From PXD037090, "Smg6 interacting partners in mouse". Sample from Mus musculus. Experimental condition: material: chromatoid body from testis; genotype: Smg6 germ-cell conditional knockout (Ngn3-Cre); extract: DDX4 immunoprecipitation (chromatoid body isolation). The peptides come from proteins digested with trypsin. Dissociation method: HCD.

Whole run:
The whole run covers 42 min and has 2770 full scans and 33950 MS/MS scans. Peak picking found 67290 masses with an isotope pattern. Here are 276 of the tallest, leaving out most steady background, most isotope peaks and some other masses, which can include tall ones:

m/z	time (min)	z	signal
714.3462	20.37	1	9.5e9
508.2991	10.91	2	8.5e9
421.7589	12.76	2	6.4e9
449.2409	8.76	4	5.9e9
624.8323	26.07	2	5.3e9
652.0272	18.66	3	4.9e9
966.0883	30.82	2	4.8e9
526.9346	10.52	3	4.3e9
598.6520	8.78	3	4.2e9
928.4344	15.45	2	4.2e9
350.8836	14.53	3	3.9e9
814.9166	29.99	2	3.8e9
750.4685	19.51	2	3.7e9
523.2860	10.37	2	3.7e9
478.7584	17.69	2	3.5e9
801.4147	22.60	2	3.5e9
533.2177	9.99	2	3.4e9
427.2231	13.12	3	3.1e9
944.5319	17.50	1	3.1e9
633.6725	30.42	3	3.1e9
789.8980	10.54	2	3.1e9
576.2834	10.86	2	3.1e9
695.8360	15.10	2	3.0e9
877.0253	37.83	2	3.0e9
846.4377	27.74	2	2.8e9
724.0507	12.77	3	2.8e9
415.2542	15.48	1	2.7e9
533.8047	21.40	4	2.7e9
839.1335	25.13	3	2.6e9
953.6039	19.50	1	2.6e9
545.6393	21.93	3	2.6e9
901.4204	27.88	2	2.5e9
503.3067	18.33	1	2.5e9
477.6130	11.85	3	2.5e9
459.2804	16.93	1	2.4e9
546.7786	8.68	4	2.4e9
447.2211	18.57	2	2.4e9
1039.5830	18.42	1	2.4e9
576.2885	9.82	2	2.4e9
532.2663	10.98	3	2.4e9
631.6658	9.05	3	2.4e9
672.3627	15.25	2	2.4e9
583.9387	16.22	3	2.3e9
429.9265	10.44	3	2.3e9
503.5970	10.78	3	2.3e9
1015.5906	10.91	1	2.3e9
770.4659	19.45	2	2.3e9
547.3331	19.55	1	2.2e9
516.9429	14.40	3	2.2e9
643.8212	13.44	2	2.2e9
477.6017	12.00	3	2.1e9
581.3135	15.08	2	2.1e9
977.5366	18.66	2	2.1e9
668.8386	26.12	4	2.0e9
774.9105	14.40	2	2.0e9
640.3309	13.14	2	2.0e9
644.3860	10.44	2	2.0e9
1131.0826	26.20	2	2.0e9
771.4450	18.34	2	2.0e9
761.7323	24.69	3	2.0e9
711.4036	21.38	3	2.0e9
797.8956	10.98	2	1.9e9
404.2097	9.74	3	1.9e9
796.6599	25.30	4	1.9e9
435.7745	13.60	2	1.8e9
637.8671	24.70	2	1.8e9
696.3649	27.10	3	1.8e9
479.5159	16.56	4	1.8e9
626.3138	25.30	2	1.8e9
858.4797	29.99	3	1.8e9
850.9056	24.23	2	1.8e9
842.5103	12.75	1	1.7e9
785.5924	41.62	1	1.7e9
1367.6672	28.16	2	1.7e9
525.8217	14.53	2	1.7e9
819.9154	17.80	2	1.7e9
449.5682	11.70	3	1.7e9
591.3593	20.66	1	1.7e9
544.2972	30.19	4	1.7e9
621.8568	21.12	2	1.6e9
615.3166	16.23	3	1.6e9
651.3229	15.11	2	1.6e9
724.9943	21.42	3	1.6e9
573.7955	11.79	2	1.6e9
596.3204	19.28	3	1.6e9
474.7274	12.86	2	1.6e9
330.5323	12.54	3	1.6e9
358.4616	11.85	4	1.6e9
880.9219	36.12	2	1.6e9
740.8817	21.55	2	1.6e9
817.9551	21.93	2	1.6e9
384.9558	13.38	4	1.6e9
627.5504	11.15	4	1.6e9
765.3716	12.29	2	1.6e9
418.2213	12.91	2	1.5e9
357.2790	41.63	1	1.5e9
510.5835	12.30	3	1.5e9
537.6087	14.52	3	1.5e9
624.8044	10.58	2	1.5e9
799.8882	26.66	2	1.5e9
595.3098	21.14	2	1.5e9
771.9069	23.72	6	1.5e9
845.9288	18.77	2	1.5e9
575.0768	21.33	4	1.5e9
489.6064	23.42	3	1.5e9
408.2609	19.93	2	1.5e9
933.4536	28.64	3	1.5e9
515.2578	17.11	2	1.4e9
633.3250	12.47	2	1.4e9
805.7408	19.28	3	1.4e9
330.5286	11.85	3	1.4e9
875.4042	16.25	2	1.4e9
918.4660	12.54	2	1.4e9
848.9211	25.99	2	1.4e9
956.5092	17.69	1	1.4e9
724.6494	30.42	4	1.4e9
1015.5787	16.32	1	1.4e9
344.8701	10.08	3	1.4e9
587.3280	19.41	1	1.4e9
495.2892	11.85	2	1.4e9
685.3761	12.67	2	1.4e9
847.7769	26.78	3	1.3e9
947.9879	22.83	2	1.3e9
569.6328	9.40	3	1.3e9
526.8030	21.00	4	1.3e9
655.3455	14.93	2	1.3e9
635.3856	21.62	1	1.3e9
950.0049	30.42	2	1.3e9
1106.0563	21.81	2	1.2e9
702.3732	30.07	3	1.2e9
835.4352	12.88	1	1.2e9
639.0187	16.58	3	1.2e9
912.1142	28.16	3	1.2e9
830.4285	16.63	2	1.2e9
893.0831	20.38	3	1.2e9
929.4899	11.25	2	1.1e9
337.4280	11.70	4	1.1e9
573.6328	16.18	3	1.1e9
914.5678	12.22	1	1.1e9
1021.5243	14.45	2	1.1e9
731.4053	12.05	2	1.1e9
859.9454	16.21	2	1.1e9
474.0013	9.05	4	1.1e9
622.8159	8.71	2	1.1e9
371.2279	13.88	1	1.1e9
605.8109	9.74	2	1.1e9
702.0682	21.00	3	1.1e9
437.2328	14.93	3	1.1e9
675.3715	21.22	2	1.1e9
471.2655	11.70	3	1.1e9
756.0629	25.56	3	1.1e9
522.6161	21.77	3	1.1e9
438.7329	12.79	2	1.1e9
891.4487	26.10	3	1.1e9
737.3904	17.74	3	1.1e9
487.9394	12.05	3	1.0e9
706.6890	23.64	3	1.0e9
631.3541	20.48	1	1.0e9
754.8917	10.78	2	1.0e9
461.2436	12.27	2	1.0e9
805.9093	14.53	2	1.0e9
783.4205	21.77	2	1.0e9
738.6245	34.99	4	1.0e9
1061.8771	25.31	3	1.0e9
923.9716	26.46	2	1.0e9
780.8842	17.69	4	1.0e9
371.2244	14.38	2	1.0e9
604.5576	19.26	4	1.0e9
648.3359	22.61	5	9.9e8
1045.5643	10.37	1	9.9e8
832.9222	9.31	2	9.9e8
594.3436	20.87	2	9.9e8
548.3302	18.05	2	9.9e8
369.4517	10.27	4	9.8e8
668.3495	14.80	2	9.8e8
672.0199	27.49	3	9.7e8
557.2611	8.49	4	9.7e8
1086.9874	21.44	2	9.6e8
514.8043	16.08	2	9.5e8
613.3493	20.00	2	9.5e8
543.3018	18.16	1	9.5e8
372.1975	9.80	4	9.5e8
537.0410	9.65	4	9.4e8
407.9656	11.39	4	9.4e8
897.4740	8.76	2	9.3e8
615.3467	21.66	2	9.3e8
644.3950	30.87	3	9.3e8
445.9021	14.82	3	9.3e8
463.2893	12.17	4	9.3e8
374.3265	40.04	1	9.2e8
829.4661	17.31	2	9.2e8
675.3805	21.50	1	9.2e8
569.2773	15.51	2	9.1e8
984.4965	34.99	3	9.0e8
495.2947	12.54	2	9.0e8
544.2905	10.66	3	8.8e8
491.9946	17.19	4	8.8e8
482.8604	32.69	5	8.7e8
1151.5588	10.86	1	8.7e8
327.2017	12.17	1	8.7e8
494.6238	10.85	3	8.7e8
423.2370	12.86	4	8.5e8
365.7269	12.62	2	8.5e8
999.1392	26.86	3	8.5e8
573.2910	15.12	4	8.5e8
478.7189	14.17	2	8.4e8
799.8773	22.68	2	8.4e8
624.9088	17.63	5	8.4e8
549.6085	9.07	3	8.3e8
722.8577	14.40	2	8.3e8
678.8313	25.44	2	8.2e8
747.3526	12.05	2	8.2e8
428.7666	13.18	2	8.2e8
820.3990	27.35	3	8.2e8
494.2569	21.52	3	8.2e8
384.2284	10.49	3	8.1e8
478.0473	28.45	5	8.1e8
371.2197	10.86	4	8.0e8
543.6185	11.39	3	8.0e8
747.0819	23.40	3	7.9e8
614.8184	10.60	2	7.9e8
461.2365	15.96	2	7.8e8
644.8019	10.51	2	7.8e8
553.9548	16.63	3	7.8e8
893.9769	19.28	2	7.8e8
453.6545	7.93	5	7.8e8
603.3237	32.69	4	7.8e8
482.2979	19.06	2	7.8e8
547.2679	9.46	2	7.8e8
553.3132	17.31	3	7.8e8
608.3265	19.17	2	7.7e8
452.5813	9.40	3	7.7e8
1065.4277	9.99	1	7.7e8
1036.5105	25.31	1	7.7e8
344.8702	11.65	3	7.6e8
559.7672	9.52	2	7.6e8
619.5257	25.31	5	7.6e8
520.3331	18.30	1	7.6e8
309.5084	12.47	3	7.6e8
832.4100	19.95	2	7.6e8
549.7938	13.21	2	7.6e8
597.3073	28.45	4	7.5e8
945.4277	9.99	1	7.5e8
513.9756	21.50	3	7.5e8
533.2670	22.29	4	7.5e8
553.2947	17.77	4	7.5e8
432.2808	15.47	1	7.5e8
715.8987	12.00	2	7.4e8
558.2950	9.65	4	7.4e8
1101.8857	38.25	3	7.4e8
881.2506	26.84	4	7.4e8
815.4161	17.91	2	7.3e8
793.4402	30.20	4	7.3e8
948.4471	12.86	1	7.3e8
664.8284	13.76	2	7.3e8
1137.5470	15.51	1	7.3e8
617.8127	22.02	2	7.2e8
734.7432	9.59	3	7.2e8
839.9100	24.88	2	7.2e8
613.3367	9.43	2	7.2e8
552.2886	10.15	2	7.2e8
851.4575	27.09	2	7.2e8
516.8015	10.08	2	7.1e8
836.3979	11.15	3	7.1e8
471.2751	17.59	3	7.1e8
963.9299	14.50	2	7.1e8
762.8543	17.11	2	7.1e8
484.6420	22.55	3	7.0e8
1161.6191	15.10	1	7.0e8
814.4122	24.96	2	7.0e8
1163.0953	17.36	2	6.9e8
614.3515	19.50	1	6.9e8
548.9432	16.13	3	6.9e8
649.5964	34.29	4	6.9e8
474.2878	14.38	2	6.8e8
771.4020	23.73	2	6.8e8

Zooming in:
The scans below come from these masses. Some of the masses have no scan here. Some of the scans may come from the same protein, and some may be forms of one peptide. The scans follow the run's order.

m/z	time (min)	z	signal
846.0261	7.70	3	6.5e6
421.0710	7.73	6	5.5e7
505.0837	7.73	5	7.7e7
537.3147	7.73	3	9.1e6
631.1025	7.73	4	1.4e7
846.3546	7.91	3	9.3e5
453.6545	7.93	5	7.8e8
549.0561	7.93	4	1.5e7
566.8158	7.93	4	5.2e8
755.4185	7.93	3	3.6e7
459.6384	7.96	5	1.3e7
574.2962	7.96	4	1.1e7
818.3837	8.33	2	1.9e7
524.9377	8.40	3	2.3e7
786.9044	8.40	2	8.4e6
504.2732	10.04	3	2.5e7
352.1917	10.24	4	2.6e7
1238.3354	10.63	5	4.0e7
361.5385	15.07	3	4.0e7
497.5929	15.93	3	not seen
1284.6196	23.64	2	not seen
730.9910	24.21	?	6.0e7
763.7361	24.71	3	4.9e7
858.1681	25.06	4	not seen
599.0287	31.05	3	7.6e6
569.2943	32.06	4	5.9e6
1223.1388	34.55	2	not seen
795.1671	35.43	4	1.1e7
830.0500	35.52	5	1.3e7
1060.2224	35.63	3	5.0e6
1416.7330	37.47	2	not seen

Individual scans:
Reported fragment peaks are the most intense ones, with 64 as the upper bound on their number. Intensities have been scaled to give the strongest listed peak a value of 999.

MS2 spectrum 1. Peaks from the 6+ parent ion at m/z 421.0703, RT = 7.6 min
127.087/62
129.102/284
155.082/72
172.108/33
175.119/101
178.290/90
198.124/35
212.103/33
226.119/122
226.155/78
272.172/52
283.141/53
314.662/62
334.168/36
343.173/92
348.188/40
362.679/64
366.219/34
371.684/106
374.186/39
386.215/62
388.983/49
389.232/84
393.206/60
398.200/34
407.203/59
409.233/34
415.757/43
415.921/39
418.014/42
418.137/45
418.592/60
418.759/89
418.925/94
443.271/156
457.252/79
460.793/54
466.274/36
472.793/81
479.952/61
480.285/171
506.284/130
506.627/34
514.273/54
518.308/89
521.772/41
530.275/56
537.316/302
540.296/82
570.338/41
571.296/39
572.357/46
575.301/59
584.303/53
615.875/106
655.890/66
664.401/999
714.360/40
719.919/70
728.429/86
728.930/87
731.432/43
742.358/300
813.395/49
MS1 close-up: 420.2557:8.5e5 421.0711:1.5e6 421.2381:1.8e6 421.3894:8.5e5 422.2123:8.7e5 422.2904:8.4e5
Best match: TRAGAGGGGGAVGPQPSAKPRPKPPPR 0.99
Protein: Centromere protein V (Cenpv, Q9CXS4)
Ions assigned:
- 664.401: y12^2
- 537.316: y15^3
- 742.358: b10
- 443.271: y12^3
- 226.119: int(PQ)
- 615.875: y11^2
- 371.684: b10^2
- 175.119: y1
- 343.173: b9^2
- 518.308: y14^3
- 728.930: y13^2+i
- 728.429: y13^2
- 472.793: y8^2
- 457.252: b5
- 226.155: int(KP)
- 155.082: int(GP)
- 719.919: y13-NH3^2
- 655.890: y12-NH3^2
- 362.679: b10-H2O^2
- 386.215: b4
- 127.087: int(GP-CO)
- 314.662: b8^2
- 407.203: b11^2
- 514.273: b6
- 283.141: int(GPQ)
- 272.172: y2
- 813.395: b11
- 572.357: y10^2
- 415.757: y7-NH3^2
- 570.338: y16^3
- 714.360: a10
- 571.296: b7
- 334.168: b9-H2O^2
- 466.274: y4
- 198.124: int(PQ-CO)
- 398.200: b11-H2O^2

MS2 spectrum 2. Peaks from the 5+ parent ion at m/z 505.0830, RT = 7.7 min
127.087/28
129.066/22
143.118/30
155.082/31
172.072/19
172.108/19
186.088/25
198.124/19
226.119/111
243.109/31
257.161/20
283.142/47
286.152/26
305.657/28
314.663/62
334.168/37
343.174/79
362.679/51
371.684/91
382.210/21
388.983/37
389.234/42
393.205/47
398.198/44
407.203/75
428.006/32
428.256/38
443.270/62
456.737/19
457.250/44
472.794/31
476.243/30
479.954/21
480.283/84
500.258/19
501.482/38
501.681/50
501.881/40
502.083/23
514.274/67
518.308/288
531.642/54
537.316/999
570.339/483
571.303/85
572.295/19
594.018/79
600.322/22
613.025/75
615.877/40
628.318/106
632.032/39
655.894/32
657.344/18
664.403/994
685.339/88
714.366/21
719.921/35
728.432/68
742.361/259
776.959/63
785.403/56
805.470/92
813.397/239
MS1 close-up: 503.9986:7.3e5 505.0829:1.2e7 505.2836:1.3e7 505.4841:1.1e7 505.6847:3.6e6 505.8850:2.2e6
Same neutral mass as scan 1, in a different charge state and at about the same time. Shared peaks include that scan's y8^2, y11^2, y12^2, y12^3, y13^2, y14^3, y15^3 and y16^3.
Best match: TRAGAGGGGGAVGPQPSAKPRPKPPPR 0.99
Protein: Centromere protein V (Cenpv, Q9CXS4)
Ions assigned:
- 537.316: y15^3
- 664.403: y12^2
- 570.339: y16^3
- 518.308: y14^3
- 742.361: b10
- 813.397: b11
- 226.119: int(PQ)
- 628.318: b8
- 805.470: y15^2
- 371.684: b10^2
- 685.339: b9
- 343.174: b9^2
- 594.018: y17^3
- 613.025: y18^3
- 407.203: b11^2
- 728.432: y13^2
- 514.274: b6
- 776.959: y14^2
- 443.270: y12^3
- 314.663: b8^2
- 785.403: a11
- 362.679: b10-H2O^2
- 501.681: precursor-NH3^5
- 283.142: int(GPQ)
- 398.198: b11-H2O^2
- 457.250: b5
- 501.881: precursor-NH3^5+i
- 615.877: y11^2
- 632.032: y19^3
- 501.482: precursor-H2O^5
- 334.168: b9-H2O^2
- 719.921: y13-NH3^2
- 655.894: y12-NH3^2
- 155.082: int(GP)
- 472.794: y8^2
- 243.109: int(GAGG)
- 476.243: b13-H2O^2
- 127.087: int(GP-CO)
- 305.657: b8-H2O^2
- 286.152: b7^2
- 186.088: int(GAG)
- 502.083: precursor-NH3^5+2i
- 129.066: int(AG)
- 600.322: a8
- 714.366: a10
- 382.210: int(VGPQ)
- 456.737: b12^2
- 172.072: int(GGG)
- 198.124: int(PQ-CO)
- 657.344: a9

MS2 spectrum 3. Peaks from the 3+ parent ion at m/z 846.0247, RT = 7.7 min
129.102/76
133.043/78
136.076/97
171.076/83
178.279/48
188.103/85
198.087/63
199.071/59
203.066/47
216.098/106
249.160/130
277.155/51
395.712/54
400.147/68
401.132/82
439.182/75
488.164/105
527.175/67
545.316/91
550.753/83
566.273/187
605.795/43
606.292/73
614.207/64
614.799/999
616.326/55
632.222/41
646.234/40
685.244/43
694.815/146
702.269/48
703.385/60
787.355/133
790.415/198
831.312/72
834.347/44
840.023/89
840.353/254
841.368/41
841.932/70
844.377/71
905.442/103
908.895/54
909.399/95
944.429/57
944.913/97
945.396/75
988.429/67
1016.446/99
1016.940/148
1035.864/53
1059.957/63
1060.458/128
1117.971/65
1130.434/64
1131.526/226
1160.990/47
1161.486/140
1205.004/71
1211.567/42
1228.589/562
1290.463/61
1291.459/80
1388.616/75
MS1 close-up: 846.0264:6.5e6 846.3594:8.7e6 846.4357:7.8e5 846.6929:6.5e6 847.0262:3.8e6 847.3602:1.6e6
Best match: QSSDSGSAENGQC(cam)PPEDSSAGANRK 0.99
Protein: Zinc phosphodiesterase ELAC protein 2 (Elac2, Q80Y81)
Ions assigned:
- 614.799: y12^2
- 1228.589: y12
- 840.353: precursor-NH3^3
- 790.415: y8
- 566.273: y11^2
- 1016.940: y20^2+i
- 694.815: y13^2
- 787.355: y15^2
- 1060.458: y21^2+i
- 216.098: b2
- 488.164: b5-NH3
- 905.442: y9
- 1016.446: y20^2
- 909.399: y17^2+i
- 545.316: y5
- 840.023: precursor-H2O^3
- 188.103: a2
- 401.132: b4-NH3
- 1291.459: b13-NH3
- 133.043: C(cam) immonium
- 129.102: y1-H2O
- 1388.616: y13
- 439.182: int(PPED)
- 606.292: y12-NH3^2
- 831.312: b9-H2O
- 844.377: y16^2
- 400.147: b4-H2O
- 1130.434: b12-H2O
- 1059.957: y21^2
- 198.087: b2-H2O
- 1290.463: b13-H2O
- 703.385: y7
- 199.071: b2-NH3
- 395.712: y8^2
- 908.895: y17^2
- 702.269: b8-H2O
- 203.066: int(SD)
- 1160.990: y23^2
- 605.795: y12-H2O^2
- 1211.567: y12-NH3
- 632.222: b7-NH3

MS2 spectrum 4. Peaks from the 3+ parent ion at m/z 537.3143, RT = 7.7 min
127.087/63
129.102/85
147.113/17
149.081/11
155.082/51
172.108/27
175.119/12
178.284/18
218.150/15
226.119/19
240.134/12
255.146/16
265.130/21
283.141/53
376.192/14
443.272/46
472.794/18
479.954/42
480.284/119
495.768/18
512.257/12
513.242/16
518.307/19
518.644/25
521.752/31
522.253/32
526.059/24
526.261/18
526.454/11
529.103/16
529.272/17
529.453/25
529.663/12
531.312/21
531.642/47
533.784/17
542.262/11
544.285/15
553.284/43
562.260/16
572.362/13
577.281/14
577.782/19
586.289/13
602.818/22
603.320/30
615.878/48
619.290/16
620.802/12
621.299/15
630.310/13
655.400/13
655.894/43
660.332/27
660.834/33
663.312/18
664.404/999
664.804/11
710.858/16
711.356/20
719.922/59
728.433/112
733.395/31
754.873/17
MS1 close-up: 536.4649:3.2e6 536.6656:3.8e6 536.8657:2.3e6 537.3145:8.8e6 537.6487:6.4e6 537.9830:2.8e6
Against scan 1, the neutral mass is about 911.46 Da lighter. The two peak together, so the shorter may have broken off the longer in the ion source. The peaks in common include scan 1's y1, y8^2, y10^2, y11^2, y12^2, y12^3, y13^2 and y14^3.
Best match: GPQPSAKPRPKPPPR 0.90
Protein: Centromere protein V (Cenpv, Q9CXS4)
Ions assigned:
- 664.404: y12^2
- 728.433: y13^2
- 127.087: a2
- 719.922: y13-NH3^2
- 283.141: b3
- 155.082: b2
- 615.878: y11^2
- 531.642: precursor-NH3^3
- 443.272: y12^3
- 655.894: y12-NH3^2
- 518.644: y14^3+i
- 531.312: precursor-H2O^3
- 265.130: b3-H2O
- 226.119: int(PQ)
- 518.307: y14^3
- 472.794: y8^2
- 255.146: a3
- 572.362: y10^2
- 655.400: y12-H2O^2
- 175.119: y1

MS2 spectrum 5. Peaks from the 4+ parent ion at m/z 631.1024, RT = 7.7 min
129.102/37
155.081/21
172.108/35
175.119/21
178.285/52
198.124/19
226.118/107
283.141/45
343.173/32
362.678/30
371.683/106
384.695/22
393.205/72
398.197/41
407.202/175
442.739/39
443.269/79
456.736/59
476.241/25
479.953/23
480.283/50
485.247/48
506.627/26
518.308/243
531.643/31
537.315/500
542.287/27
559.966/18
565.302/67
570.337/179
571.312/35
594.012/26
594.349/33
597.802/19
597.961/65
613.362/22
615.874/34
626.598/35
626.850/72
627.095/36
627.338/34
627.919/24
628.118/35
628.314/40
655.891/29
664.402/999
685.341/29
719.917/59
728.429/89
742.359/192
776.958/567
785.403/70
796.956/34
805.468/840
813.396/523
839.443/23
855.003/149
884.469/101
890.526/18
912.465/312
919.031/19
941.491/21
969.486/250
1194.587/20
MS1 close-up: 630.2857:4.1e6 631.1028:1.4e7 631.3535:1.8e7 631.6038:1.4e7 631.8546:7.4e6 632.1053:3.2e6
The same neutral mass as scan 2, at another charge and at about the same time. Recurring here: scan 2's y12^3, y13^2, y14^2, y14^3, y15^2, y15^3, y16^3 and y17^3.
Best match: TRAGAGGGGGAVGPQPSAKPRPKPPPR 0.90
Protein: Centromere protein V (Cenpv, Q9CXS4)
Ions assigned:
- 664.402: y12^2
- 805.468: y15^2
- 776.958: y14^2
- 813.396: b11
- 537.315: y15^3
- 912.465: b12
- 969.486: b13
- 518.308: y14^3
- 742.359: b10
- 570.337: y16^3
- 407.202: b11^2
- 855.003: y16^2
- 226.118: int(PQ)
- 371.683: b10^2
- 884.469: a12
- 728.429: y13^2
- 443.269: y12^3
- 626.850: precursor-NH3^4
- 785.403: a11
- 456.736: b12^2
- 719.917: y13-NH3^2
- 485.247: b13^2
- 283.141: int(GPQ)
- 398.197: b11-H2O^2
- 628.314: b8
- 627.095: precursor-NH3^4+i
- 626.598: precursor-H2O^4
- 615.874: y11^2
- 796.956: y15-NH3^2
- 594.349: y17^3+i
- 343.173: b9^2
- 362.678: b10-H2O^2
- 655.891: y12-NH3^2
- 685.341: b9
- 594.012: y17^3
- 476.241: b13-H2O^2
- 941.491: a13
- 155.081: int(GP)
- 175.119: y1
- 1194.587: b15
- 597.802: b15^2
- 198.124: int(PQ-CO)
- 919.031: y18^2
- 890.526: y17^2

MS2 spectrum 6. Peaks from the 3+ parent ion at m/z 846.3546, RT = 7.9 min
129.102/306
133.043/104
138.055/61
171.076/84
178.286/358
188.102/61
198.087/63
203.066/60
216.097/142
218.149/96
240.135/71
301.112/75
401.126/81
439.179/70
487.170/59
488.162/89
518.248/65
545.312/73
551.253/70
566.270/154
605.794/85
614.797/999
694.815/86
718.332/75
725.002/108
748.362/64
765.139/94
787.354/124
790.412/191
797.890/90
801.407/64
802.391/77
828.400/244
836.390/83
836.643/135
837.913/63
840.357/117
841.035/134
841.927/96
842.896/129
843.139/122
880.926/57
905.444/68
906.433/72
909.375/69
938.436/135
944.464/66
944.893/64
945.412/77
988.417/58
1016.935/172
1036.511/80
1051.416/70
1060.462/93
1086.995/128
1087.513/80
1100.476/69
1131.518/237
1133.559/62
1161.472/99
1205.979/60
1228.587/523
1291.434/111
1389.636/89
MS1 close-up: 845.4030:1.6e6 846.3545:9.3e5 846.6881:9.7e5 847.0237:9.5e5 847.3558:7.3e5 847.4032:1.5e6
Against scan 3, the neutral mass is about 0.99 Da heavier. Recurring here: that scan's y5, y8, y9, y11^2, y12, y12^2, y13^2 and y15^2. Shifted by that mass, divided by the ion's charge: scan 3's y17^2 to 909.375, y20^2 to 1016.935, y21^2 to 1060.462, y23^2 to 1161.472.
Best match: QSSDSGSAEN(deam)GQC(cam)PPEDSSAGANRK 0.95
Protein: Zinc phosphodiesterase ELAC protein 2 (Elac2, Q80Y81)
Ions assigned:
- 614.797: y12^2
- 1228.587: y12
- 129.102: y1-H2O
- 1131.518: y11
- 790.412: y8
- 1016.935: y20^2
- 566.270: y11^2
- 216.097: b2
- 787.354: y15^2
- 840.357: precursor-H2O^3
- 1291.434: b13-H2O
- 133.043: C(cam) immonium
- 1161.472: y23^2
- 1060.462: y21^2
- 488.162: b5-NH3
- 694.815: y13^2
- 605.794: y12-H2O^2
- 401.126: b4-NH3
- 301.112: int(N(deam)GQ)
- 545.312: y5
- 439.179: int(PPED)
- 909.375: y17^2
- 905.444: y9
- 944.893: y18^2
- 198.087: b2-H2O
- 188.102: a2
- 203.066: int(SD)
- 487.170: b5-H2O
- 988.417: y19^2

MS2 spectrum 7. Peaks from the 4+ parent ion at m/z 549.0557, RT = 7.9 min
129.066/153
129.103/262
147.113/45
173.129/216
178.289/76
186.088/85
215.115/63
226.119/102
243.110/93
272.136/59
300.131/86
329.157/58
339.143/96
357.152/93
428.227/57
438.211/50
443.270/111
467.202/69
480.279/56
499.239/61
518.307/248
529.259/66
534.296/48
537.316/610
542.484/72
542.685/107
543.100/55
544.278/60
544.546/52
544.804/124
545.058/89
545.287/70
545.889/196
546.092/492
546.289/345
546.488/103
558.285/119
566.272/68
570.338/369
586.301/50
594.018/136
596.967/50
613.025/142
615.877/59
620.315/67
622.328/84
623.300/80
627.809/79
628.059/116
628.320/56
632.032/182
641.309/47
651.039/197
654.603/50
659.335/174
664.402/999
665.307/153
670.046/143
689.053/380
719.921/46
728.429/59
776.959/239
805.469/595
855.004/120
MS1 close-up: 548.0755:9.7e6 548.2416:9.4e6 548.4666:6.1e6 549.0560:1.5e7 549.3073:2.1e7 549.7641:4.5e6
Against scan 1, the neutral mass is about 328.18 Da lighter. Shared peaks include scan 1's y11^2, y12^2, y12^3, y13^2, y14^3, y15^3 and y16^3. Moved by the same mass: scan 1's b5 to 129.066 (b2 here), b6 to 186.088 (b3 here), b7 to 243.110 (b4 here).
Best match: GAGGGGGAVGPQPSAKPRPKPPPR 0.99
Protein: Centromere protein V (Cenpv, Q9CXS4)
Ions assigned:
- 664.402: y12^2
- 537.316: y15^3
- 805.469: y15^2
- 689.053: y22^3
- 570.338: y16^3
- 518.307: y14^3
- 776.959: y14^2
- 651.039: y20^3
- 632.032: y19^3
- 129.066: b2
- 670.046: y21^3
- 613.025: y18^3
- 594.018: y17^3
- 544.804: precursor-NH3^4
- 855.004: y16^2
- 443.270: y12^3
- 226.119: int(PQ)
- 339.143: b6-H2O
- 243.110: b4
- 357.152: b6
- 545.058: precursor-NH3^4+i
- 300.131: b5
- 186.088: b3
- 467.202: b8-H2O
- 566.272: b9-H2O
- 215.115: a4
- 615.877: y11^2
- 728.429: y13^2
- 272.136: a5
- 329.157: a6
- 719.921: y13-NH3^2

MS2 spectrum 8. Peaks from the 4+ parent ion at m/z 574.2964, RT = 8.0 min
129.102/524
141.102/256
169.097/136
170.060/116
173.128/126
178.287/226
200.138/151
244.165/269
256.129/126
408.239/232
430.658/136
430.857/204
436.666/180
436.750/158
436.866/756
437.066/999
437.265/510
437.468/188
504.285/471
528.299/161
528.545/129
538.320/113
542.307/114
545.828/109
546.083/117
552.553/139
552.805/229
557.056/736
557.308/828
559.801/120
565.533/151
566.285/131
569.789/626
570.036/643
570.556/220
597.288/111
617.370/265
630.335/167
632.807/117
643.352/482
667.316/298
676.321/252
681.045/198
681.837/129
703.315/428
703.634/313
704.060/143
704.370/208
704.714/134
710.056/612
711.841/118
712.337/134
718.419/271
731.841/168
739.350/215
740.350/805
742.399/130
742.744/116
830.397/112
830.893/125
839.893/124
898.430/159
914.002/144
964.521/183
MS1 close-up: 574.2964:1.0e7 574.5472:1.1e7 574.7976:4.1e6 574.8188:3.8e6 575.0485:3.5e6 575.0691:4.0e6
Best match: LRQEQENHGTASAGPTLSNRK 0.99
Protein: Protein phosphatase Slingshot homolog 2 (Ssh2, Q5SW75)
Ions assigned:
- 740.350: b14^2
- 570.036: precursor-NH3^4
- 569.789: precursor-H2O^4
- 129.102: y1-H2O
- 504.285: y4
- 703.315: b13-NH3^2
- 667.316: b12-H2O^2
- 718.419: y6
- 617.370: y5
- 676.321: b12^2
- 408.239: y7^2
- 731.841: b14-NH3^2
- 630.335: y13^2
- 898.430: b7
- 436.750: y8^2
- 712.337: b13^2+i
- 256.129: int(GPT)
- 830.893: b16-NH3^2
- 711.841: b13^2
- 632.807: b11^2
- 542.307: y11-H2O^2
- 830.397: b16-H2O^2
- 597.288: b10^2

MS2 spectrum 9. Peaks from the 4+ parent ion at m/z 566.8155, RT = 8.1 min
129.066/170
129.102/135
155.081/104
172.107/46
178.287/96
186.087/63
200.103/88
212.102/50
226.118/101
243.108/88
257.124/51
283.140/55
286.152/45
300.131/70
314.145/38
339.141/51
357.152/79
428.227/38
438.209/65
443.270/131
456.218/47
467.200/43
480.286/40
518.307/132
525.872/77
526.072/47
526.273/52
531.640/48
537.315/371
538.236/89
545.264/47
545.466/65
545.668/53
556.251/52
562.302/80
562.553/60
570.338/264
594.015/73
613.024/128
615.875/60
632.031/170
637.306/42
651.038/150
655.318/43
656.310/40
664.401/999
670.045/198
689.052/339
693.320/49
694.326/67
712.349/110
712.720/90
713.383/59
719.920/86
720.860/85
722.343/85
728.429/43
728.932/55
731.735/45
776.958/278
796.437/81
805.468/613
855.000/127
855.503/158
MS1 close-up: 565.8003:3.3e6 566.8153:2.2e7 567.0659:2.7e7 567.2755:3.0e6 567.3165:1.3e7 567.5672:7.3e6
Against scan 7, this peptide measures about 71.04 Da heavier. The two peak together, so the shorter may have broken off the longer in the ion source. The peaks in common include that scan's y16^2, y16^3, y17^3, y18^3, y19^3, y20^3, y21^3 and y22^3. Moved by the same mass: scan 7's b2 to 200.103 (b3 here), b3 to 257.124 (b4 here), b4 to 314.145 (b5 here).
Best match: AGAGGGGGAVGPQPSAKPRPKPPPR 0.99
Protein: Centromere protein V (Cenpv, Q9CXS4)
Ions assigned:
- 664.401: y12^2
- 805.468: y15^2
- 537.315: y15^3
- 689.052: y22^3
- 776.958: y14^2
- 570.338: y16^3
- 670.045: y21^3
- 632.031: y19^3
- 129.066: b2
- 855.503: y16^2+i
- 651.038: y20^3
- 518.307: y14^3
- 443.270: y12^3
- 613.024: y18^3
- 855.000: y16^2
- 155.081: int(GP)
- 226.118: int(PQ)
- 538.236: b9-H2O
- 243.108: int(GAGG)
- 200.103: b3
- 719.920: y13-NH3^2
- 594.015: y17^3
- 694.326: b11-H2O
- 186.087: int(GAG)
- 562.553: precursor-NH3^4
- 615.875: y11^2
- 283.140: int(GPQ)
- 728.932: y13^2+i
- 556.251: b9
- 257.124: b4
- 172.107: a3
- 286.152: a5
- 731.735: y24^3
- 655.318: b10
- 728.429: y13^2
- 467.200: b8-H2O
- 637.306: b10-H2O
- 314.145: b5

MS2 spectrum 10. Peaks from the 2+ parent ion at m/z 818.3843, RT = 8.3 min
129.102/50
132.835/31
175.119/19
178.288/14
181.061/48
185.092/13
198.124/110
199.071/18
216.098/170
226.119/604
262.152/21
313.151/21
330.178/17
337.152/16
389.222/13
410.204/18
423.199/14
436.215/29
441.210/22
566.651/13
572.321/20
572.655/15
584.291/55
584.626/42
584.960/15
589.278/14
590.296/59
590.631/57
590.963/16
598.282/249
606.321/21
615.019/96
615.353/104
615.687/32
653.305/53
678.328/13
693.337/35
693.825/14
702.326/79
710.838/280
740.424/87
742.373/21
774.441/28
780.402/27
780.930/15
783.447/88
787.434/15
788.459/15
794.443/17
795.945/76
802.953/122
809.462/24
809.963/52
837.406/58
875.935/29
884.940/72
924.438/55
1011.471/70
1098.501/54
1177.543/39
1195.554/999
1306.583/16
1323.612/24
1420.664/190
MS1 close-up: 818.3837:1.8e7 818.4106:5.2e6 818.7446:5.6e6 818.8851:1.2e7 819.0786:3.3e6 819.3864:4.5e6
Best match: SQPQPSSSGSSGLSSSR 0.99
Protein: Predicted gene, 21928 (Gm21928, A0ABA7IXB9)
Ions assigned:
- 1195.554: y13
- 226.119: int(QP)
- 710.838: y15^2
- 598.282: y13^2
- 1420.664: y15
- 216.098: b2
- 198.124: int(QP-CO)
- 702.326: y15-NH3^2
- 1011.471: y11
- 837.406: y9
- 924.438: y10
- 1098.501: y12
- 653.305: y14-H2O^2
- 1177.543: y13-H2O
- 436.215: y4
- 1323.612: y14
- 441.210: b4
- 313.151: b3
- 606.321: y6
- 262.152: y2
- 175.119: y1
- 199.071: b2-NH3
- 410.204: y9-H2O^2
- 1306.583: y14-NH3
- 589.278: y13-H2O^2
- 423.199: b4-H2O
- 185.092: int(PS)

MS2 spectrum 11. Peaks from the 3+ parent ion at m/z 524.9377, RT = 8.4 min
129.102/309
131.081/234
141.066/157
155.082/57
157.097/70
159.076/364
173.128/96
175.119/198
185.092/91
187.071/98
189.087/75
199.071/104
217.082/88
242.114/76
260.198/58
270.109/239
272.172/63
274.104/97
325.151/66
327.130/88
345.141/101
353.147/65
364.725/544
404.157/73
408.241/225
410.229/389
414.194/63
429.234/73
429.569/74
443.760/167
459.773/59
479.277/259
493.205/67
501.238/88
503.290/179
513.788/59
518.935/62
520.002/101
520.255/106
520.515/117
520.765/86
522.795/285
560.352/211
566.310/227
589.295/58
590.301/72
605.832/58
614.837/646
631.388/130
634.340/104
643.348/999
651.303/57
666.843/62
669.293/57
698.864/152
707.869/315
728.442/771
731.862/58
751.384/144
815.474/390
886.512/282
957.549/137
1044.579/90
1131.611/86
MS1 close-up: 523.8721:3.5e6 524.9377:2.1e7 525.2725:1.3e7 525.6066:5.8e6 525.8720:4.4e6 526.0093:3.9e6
Best match: ASEGPSSAASPAGTVKR 0.99
Protein: Nucleolar pre-ribosomal-associated protein 1 (Urb1, Q571H0)
Ions assigned:
- 643.348: y14^2
- 728.442: y7
- 614.837: y13^2
- 364.725: y7^2
- 815.474: y8
- 159.076: b2
- 707.869: y15^2
- 522.795: y11^2
- 886.512: y9
- 479.277: y10^2
- 270.109: b3-H2O
- 131.081: a2
- 566.310: y12^2
- 408.241: y8^2
- 560.352: y5
- 175.119: y1
- 443.760: y9^2
- 141.066: b2-H2O
- 698.864: y15-H2O^2
- 751.384: y16^2
- 957.549: y10
- 631.388: y6
- 199.071: int(SE-H2O)
- 634.340: y14-H2O^2
- 345.141: b4
- 187.071: int(EG)
- 274.104: int(SEG)
- 185.092: int(PS)
- 1044.579: y11
- 327.130: b4-H2O
- 217.082: int(SE)
- 1131.611: y12
- 242.114: int(GPS)
- 189.087: int(SE-CO)
- 429.569: y14^3+i
- 429.234: y14^3
- 157.097: int(PS-CO)
- 518.935: precursor-H2O^3
- 513.788: y11-H2O^2
- 605.832: y13-H2O^2
- 155.082: int(GP)

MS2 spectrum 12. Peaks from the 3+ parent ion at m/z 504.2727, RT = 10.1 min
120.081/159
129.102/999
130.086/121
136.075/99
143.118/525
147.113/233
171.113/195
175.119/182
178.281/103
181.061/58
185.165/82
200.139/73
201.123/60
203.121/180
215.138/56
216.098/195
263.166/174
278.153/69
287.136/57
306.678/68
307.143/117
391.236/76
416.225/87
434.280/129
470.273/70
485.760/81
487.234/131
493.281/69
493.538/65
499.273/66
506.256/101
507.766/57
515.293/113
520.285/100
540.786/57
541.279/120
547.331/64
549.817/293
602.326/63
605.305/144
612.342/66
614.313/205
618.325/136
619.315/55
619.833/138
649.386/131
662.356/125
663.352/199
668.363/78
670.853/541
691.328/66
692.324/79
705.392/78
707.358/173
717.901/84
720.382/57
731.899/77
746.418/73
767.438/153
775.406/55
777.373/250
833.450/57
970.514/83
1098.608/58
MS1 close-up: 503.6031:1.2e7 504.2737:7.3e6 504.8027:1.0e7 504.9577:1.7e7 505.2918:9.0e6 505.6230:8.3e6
Best match: AVIEQHQAKDLMK 0.99
Protein: Nucleolar pre-ribosomal-associated protein 1 (Urb1, Q571H0)
Ions assigned:
- 129.102: y1-H2O
- 670.853: y11^2
- 143.118: a2
- 147.113: y1
- 614.313: y10^2
- 171.113: b2
- 605.305: y10-H2O^2
- 130.086: y1-NH3
- 541.279: y9-NH3^2
- 506.256: y4
- 970.514: y8
- 485.760: y8^2
- 705.392: y6
- 391.236: y3
- 278.153: y2
- 833.450: y7
- 540.786: y9-H2O^2
- 720.382: y12^2
Probably mixed in: SQAKPVGVKIPTC(cam)K (3+), giving b2 216.098, b3 287.136, y2 307.143, y5 618.325, y6 746.418, b8 767.438

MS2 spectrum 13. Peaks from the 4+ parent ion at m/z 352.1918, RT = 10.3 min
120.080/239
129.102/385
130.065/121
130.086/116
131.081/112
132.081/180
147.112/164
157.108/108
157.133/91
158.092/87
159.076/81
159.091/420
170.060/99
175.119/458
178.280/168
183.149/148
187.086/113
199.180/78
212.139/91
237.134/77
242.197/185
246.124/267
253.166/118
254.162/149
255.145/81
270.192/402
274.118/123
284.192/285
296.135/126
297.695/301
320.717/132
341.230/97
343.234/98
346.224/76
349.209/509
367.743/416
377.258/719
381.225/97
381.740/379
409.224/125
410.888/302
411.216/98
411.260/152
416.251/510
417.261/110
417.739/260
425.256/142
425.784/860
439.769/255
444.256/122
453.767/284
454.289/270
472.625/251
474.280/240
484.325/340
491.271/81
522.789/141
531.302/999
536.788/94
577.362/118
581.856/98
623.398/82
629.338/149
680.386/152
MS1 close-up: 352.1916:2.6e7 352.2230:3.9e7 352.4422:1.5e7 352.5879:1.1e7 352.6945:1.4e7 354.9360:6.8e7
Best match: ASWNLHPRPTAR 0.99
Protein: Predicted gene, 21928 (Gm21928, A0ABA7IXB9)
Ions assigned:
- 531.302: y9^2
- 349.209: y6^2
- 175.119: y1
- 159.091: W immonium
- 417.739: y7^2
- 474.280: y8^2
- 680.386: y6-NH3
- 522.789: y9-NH3^2
- 409.224: y7-NH3^2
- 444.256: y4
- 131.081: a2
- 157.108: y1-H2O
- 411.216: b11^3
- 158.092: y1-NH3
- 159.076: b2

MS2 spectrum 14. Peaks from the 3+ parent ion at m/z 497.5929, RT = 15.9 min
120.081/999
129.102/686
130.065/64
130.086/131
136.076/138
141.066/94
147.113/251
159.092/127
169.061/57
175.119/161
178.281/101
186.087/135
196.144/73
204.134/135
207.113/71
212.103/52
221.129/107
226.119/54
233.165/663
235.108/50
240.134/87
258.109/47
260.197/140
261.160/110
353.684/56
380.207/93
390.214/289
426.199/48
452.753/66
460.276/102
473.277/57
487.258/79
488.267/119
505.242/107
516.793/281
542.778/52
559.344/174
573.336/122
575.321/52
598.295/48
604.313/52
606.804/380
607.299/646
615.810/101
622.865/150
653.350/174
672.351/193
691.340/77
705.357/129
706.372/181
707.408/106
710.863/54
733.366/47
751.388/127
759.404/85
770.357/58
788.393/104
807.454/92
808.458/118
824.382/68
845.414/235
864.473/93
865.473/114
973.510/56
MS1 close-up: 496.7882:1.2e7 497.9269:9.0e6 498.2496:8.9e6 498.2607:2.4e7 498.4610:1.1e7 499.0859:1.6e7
Best match: FLQEKGPSVDWGK 0.99
Protein: UTP--glucose-1-phosphate uridylyltransferase (Ugp2, Q91ZJ5)
Ions assigned:
- 120.081: F immonium
- 129.102: y1-H2O
- 233.165: a2
- 607.299: y11-NH3^2
- 606.804: y11-H2O^2
- 390.214: y3
- 147.113: y1
- 845.414: y8
- 672.351: y12^2
- 204.134: y2
- 130.086: y1-NH3
- 159.092: W immonium
- 261.160: b2
- 505.242: y4
- 788.393: y7
- 615.810: y11^2
- 487.258: y9^2
- 691.340: y6
- 973.510: y9
- 604.313: y5
- 258.109: int(QE)

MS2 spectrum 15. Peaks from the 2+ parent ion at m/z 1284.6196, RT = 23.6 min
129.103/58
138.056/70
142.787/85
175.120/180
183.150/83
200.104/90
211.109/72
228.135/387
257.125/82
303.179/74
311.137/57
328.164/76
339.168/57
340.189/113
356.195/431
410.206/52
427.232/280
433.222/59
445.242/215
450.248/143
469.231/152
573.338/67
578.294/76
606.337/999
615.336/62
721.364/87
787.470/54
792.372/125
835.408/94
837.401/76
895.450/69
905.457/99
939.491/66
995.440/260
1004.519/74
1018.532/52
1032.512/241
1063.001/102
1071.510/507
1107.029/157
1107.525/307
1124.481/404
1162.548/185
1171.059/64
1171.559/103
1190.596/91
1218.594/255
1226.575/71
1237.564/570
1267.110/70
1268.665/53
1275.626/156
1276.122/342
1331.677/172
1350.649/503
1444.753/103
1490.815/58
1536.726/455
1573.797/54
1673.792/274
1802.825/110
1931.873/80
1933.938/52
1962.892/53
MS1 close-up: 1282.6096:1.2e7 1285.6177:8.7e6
Best match: VQQAPIEEHWIIEC(cam)NDGVFQR 0.99
Protein: Guanidinoacetate N-methyltransferase (Gamt, O35969)
Ions assigned:
- 606.337: y5
- 1237.564: y10
- 1071.510: y17^2
- 1350.649: y11
- 1536.726: y12
- 356.195: b3
- 1124.481: y9
- 228.135: b2
- 1276.122: precursor-NH3^2
- 1107.525: y18^2+i
- 427.232: b4
- 1673.792: y13
- 995.440: y8
- 1218.594: b10
- 1032.512: b9
- 1162.548: y19-NH3^2
- 175.120: y1
- 1331.677: b11
- 1107.029: y18^2
- 1275.626: precursor-H2O^2
- 469.231: int(PIEE)
- 450.248: y3
- 792.372: int(PIEEHW)
- 340.189: int(PIE)
- 1802.825: y14
- 1171.559: y19^2+i
- 1444.753: b12
- 1063.001: y17-NH3^2
- 835.408: y7
- 1190.596: a10
- 200.104: int(QA)
- 721.364: y6
- 257.125: int(QQ)
- 1931.873: y15
- 328.164: int(QQA)
- 837.401: y13^2
- 303.179: y2
- 1004.519: a9
- 211.109: b2-NH3
- 1226.575: y20-NH3^2
- 895.450: b8
- 1171.059: y19^2
- 433.222: y3-NH3
- 339.168: b3-NH3
- 1573.797: b13
- 1962.892: b16
- 410.206: b4-NH3

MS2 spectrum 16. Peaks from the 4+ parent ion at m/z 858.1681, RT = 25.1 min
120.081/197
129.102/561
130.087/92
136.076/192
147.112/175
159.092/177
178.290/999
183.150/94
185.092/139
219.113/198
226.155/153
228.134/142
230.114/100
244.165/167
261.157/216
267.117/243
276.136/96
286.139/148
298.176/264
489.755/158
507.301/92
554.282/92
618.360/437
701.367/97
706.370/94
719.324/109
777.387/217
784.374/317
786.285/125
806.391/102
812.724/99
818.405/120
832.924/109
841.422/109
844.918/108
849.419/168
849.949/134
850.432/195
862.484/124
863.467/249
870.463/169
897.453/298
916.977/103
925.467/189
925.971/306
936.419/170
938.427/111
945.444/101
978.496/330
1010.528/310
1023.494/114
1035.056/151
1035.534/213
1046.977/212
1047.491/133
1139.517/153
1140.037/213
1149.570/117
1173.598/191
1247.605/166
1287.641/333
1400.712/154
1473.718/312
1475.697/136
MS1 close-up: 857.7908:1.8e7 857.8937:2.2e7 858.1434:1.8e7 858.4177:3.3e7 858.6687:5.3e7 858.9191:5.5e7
Best match: IKQHLENDPGSNEDADIPKGYMDLMPFINK 0.90
Protein: Thioredoxin-like protein 1 (Txnl1, Q8CDN6)
Ions assigned:
- 129.102: y1-H2O
- 618.360: y5
- 978.496: b8
- 863.467: b7
- 777.387: y13^2
- 261.157: y2
- 120.081: F immonium
- 136.076: Y immonium
- 147.112: y1
- 489.755: b8^2
- 862.484: y7
- 507.301: b4
- 130.087: y1-NH3

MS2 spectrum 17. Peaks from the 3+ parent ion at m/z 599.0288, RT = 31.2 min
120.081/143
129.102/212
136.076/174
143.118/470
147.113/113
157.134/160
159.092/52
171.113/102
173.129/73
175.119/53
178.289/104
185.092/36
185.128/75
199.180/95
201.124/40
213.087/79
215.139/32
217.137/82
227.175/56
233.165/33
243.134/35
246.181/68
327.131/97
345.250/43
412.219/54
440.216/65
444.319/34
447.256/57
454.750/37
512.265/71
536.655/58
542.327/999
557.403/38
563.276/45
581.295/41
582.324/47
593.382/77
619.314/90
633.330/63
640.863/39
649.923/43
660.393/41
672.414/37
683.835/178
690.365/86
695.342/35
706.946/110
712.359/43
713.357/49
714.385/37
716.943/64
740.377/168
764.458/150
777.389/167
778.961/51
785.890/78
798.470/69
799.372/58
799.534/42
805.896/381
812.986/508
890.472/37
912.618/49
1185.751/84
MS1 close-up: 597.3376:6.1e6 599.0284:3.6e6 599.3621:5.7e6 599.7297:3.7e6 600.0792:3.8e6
Best match: GLPDNISSVLNKLVVVK 0.99
Protein: UTP--glucose-1-phosphate uridylyltransferase (Ugp2, Q91ZJ5)
Ions assigned:
- 542.327: y15^3
- 812.986: y15^2
- 143.118: a2
- 129.102: y1-H2O
- 764.458: y14^2
- 147.113: y1
- 706.946: y13^2
- 171.113: b2
- 327.131: int(PDN)
- 1185.751: y11
- 593.382: y11^2
- 173.129: y3^2
- 246.181: y2
- 440.216: int(LPDN)
- 912.618: y8
- 345.250: y3
- 649.923: y12^2
- 799.534: y7
- 557.403: y5
- 444.319: y4

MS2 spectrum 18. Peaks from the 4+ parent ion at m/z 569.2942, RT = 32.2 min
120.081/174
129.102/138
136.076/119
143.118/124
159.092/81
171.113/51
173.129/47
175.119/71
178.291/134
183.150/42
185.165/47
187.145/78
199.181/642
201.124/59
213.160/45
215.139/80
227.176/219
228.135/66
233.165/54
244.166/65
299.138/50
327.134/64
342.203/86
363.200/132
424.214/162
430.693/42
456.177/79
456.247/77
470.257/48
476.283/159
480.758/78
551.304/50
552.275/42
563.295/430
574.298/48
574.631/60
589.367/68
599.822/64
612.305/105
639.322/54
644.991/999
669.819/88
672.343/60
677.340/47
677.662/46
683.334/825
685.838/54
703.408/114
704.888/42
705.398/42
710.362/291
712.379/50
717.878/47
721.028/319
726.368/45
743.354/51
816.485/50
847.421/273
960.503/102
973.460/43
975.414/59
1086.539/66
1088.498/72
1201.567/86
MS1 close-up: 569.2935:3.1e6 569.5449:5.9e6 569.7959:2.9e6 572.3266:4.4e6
Best match: LLDPDRMMQTILHFPQYR 0.99
Protein: Nucleolar pre-ribosomal-associated protein 1 (Urb1, Q571H0)
Ions assigned:
- 644.991: y15^3
- 683.334: y16^3
- 199.181: a2
- 563.295: y4
- 721.028: y17^3
- 710.362: y5
- 847.421: y6
- 227.176: b2
- 120.081: F immonium
- 424.214: y6^2
- 136.076: Y immonium
- 960.503: y7
- 342.203: b3
- 1201.567: b10
- 215.139: int(TI)
- 480.758: y7^2
- 187.145: int(TI-CO)
- 175.119: y1
- 574.631: y13^3+i
- 574.298: y13^3

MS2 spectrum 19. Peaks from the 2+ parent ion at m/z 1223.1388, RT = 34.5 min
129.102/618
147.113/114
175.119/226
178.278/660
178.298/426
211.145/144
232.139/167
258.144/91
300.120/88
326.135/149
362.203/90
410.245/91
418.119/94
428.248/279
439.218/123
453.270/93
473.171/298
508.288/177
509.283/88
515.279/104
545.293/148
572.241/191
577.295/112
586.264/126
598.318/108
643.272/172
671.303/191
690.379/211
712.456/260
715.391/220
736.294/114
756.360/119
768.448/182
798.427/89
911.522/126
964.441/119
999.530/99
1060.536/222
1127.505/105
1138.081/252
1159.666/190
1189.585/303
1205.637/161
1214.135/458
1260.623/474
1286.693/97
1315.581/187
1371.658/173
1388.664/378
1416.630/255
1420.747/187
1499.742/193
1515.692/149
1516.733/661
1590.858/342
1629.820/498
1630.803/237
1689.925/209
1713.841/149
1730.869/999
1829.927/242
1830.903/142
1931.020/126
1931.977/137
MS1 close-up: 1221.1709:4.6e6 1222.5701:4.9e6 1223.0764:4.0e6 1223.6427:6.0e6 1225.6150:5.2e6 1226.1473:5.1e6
Best match: AVKESTVTLQQAEYEFLSFVR 0.99
Protein: Oligoribonuclease, mitochondrial (Rexo2, Q9D8S4)
Ions assigned:
- 1730.869: y14
- 1516.733: y12
- 1629.820: y13
- 1260.623: y10
- 1214.135: precursor-H2O^2
- 1388.664: y11
- 1189.585: y9
- 428.248: b4
- 1138.081: y19^2
- 1829.927: y15
- 175.119: y1
- 1060.536: y8
- 715.391: b7
- 1499.742: y12-NH3
- 768.448: y6
- 508.288: y4
- 1371.658: y11-NH3
- 1713.841: y14-NH3
- 911.522: b9-H2O
- 1931.020: y16
- 598.318: b6-H2O
- 515.279: b5
- 258.144: int(KE)
- 410.245: b4-H2O
- 798.427: b8-H2O
Probably mixed in: ALPDMEVVGLNFSSATTPELLLK (2+), giving y1 147.113, y6 712.456, b7 756.360, y15 1590.858, y16 1689.925

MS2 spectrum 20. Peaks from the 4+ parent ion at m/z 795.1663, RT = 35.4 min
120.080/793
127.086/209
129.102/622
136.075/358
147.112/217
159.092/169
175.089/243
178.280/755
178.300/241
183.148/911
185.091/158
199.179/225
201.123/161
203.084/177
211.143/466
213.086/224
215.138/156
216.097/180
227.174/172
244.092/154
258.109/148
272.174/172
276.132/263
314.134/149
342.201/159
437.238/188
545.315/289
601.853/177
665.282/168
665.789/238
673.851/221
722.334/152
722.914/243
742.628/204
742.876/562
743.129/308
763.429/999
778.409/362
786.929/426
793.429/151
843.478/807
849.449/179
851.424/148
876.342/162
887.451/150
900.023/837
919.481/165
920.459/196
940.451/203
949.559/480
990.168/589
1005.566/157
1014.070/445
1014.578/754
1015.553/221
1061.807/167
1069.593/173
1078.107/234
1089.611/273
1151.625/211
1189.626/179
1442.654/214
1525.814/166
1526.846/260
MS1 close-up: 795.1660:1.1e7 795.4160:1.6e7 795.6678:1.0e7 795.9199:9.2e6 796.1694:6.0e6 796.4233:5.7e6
Best match: AMSQDGASQFQEVILQELELSVKKELEK 0.90
Protein: UTP--glucose-1-phosphate uridylyltransferase (Ugp2, Q91ZJ5)
Ions assigned:
- 900.023: y15^2
- 843.478: y14^2
- 120.080: F immonium
- 1014.578: y17^2+i
- 129.102: y1-H2O
- 949.559: y16^2
- 1014.070: y17^2
- 786.929: y13^2
- 722.914: y12^2
- 175.089: a2
- 1078.107: y18^2
- 147.112: y1
- 1151.625: y19^2
- 216.097: int(GAS)
- 601.853: y10^2
- 203.084: b2
- 1069.593: y18-NH3^2
- 876.342: b9
- 342.201: int(EVI)
- 1005.566: y17-NH3^2
- 244.092: int(DGA)
- 887.451: b24^3

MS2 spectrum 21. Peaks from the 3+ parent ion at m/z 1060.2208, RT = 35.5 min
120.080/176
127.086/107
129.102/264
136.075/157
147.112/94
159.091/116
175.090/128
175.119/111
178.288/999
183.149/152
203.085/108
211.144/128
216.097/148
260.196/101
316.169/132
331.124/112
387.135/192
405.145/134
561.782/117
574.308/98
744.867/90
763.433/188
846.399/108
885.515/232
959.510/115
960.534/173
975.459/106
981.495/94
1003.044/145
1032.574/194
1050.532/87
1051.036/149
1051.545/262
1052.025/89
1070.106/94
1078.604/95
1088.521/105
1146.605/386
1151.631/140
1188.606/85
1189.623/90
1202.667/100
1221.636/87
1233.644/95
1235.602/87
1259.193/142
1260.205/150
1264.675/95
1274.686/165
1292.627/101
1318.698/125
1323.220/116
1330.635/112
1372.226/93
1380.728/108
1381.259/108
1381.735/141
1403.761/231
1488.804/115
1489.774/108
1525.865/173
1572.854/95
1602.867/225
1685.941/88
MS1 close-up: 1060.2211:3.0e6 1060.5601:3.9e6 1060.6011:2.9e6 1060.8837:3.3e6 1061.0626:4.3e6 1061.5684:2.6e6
Best match: AMSQDGASQFQEVILQELELSVKKELEK selected as M+1 0.85
Protein: UTP--glucose-1-phosphate uridylyltransferase (Ugp2, Q91ZJ5)
Ions assigned:
- 129.102: y1-H2O
- 120.080: F immonium
- 1259.193: y21^2
- 1151.631: y19^2
- 175.090: a2
- 1323.220: y23^2
- 1380.728: y24^2
- 203.085: b2
- 1572.854: y13
- 147.112: y1
- 1372.226: y24-NH3^2
- 1685.941: y14

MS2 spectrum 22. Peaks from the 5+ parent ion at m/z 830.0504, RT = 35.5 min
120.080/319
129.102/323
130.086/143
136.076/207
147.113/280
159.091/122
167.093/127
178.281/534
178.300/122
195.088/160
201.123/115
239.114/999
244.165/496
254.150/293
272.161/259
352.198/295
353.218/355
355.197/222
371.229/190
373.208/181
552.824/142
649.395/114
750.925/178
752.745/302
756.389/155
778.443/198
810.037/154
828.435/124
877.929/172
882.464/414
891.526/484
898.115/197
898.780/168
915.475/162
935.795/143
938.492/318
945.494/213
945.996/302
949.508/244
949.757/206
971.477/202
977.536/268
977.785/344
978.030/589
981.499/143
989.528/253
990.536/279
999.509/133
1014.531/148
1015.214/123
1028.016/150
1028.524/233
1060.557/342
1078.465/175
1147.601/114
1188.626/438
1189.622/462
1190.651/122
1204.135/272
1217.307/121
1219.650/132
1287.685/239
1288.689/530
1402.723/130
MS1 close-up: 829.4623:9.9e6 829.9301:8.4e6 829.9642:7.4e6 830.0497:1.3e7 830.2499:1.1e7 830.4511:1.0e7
Best match: THLEDSLSLGRPLLIEDIREELDPALDNVLEKNFIK selected as M+1 0.90
Protein: Dynein axonemal heavy chain 8 (Dnah8, Q91XQ0)
Ions assigned:
- 239.114: b2
- 891.526: y7
- 882.464: b23^3
- 353.218: int(LEK-H2O)
- 129.102: y1-H2O
- 120.080: F immonium
- 938.492: b25^3
- 945.996: b17^2+i
- 752.745: y19^3
- 352.198: b3
- 147.113: y1
- 945.494: b17^2
- 778.443: y6
- 371.229: int(LEK)
- 750.925: y13^2
- 1014.531: b27^3
- 130.086: y1-NH3
- 552.824: y9^2
- 1402.723: b13-NH3
- 649.395: y5

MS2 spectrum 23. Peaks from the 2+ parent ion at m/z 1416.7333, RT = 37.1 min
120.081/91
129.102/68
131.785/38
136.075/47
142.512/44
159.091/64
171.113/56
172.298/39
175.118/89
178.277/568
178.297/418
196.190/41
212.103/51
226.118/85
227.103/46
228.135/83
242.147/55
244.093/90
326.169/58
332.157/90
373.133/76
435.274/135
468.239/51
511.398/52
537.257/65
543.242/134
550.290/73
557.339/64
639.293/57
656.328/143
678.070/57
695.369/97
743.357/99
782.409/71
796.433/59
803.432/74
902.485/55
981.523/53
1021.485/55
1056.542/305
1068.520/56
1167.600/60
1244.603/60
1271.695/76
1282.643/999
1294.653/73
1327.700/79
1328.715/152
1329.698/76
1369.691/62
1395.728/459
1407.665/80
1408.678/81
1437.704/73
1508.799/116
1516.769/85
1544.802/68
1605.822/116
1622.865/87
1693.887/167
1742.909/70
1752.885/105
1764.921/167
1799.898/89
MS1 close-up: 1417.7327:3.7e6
Best match: AVEENISPEVAANILPEPYFVDFLR 0.99
Protein: Dynein axonemal heavy chain 8 (Dnah8, Q91XQ0)
Ions assigned:
- 1282.643: y10
- 1395.728: y11
- 1056.542: y8
- 1693.887: y14
- 1764.921: y15
- 656.328: b6
- 435.274: y3
- 543.242: b5
- 1508.799: y12
- 1605.822: y13-NH3
- 743.357: b7
- 120.081: F immonium
- 244.093: int(EN)
- 175.118: y1
- 1622.865: y13
- 228.135: int(NI)
- 373.133: int(EEN)
- 803.432: y13-NH3^2
- 1437.704: b14
- 550.290: y4
- 1167.600: y9-H2O
- 796.433: y6
- 326.169: int(PEV)
- 639.293: b6-NH3
- 171.113: b2
- 1068.520: b10
- 242.147: int(VAA)
- 136.075: Y immonium
- 227.103: int(PE)

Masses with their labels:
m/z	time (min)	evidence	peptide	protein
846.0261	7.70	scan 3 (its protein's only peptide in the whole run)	QSSDSGSAENGQC(cam)PPEDSSAGANRK	Elac2 (rests on one peptide)
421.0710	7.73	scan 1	TRAGAGGGGGAVGPQPSAKPRPKPPPR	Cenpv
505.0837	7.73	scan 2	TRAGAGGGGGAVGPQPSAKPRPKPPPR	Cenpv
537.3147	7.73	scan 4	GPQPSAKPRPKPPPR	Cenpv
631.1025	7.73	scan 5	TRAGAGGGGGAVGPQPSAKPRPKPPPR	Cenpv
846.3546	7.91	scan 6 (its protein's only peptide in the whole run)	QSSDSGSAEN(deam)GQC(cam)PPEDSSAGANRK	Elac2 (rests on one peptide)
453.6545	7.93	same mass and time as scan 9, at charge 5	AGAGGGGGAVGPQPSAKPRPKPPPR	Cenpv
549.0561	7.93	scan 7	GAGGGGGAVGPQPSAKPRPKPPPR	Cenpv
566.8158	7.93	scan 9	AGAGGGGGAVGPQPSAKPRPKPPPR	Cenpv
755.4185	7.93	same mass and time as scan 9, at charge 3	AGAGGGGGAVGPQPSAKPRPKPPPR	Cenpv
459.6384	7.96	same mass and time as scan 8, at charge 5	LRQEQENHGTASAGPTLSNRK	Ssh2
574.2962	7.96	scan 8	LRQEQENHGTASAGPTLSNRK	Ssh2
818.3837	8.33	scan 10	SQPQPSSSGSSGLSSSR	Predicted gene, 21928 (A0ABA7IXB9)
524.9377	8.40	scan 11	ASEGPSSAASPAGTVKR	Urb1
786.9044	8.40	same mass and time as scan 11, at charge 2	ASEGPSSAASPAGTVKR	Urb1
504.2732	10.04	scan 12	AVIEQHQAKDLMK	Urb1
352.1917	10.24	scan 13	ASWNLHPRPTAR	Predicted gene, 21928 (A0ABA7IXB9)
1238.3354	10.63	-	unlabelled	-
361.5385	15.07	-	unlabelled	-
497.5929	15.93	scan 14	FLQEKGPSVDWGK	Ugp2
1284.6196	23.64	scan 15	VQQAPIEEHWIIEC(cam)NDGVFQR	Gamt
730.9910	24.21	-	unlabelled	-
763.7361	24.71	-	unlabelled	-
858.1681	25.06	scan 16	IKQHLENDPGSNEDADIPKGYMDLMPFINK	Txnl1
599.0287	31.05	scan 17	GLPDNISSVLNKLVVVK	Ugp2
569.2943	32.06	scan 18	LLDPDRMMQTILHFPQYR	Urb1
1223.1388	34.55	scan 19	AVKESTVTLQQAEYEFLSFVR	Rexo2
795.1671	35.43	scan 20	AMSQDGASQFQEVILQELELSVKKELEK	Ugp2
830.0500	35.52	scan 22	THLEDSLSLGRPLLIEDIREELDPALDNVLEKNFIK selected as M+1	Dnah8
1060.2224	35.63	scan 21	AMSQDGASQFQEVILQELELSVKKELEK selected as M+1	Ugp2
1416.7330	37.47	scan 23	AVEENISPEVAANILPEPYFVDFLR	Dnah8

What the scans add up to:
- Scans 1, 2, 4, 5, 7 and 9: 4 peptides of Centromere protein V (Cenpv, Q9CXS4). These scans cover residues 38-64 of its 252 residues.
- Scans 10 and 13: 2 peptides of Predicted gene, 21928 (Gm21928, A0ABA7IXB9). These scans cover residues 108-124 and 247-258 of its 413 residues.
- Scans 11, 12 and 18: 3 peptides of Nucleolar pre-ribosomal-associated protein 1 (Urb1, Q571H0). These scans cover residues 8-24, 1593-1610 and 1999-2011 of its 2274 residues.
- Scans 14, 17, 20 and 21: 3 peptides of UTP--glucose-1-phosphate uridylyltransferase (Ugp2, Q91ZJ5). These scans cover residues 11-38, 65-77 and 96-112 of its 508 residues.
- Scans 22 and 23: 2 peptides of Dynein axonemal heavy chain 8 (Dnah8, Q91XQ0). These scans cover residues 2957-2981 and 3741-3776 of its 4731 residues.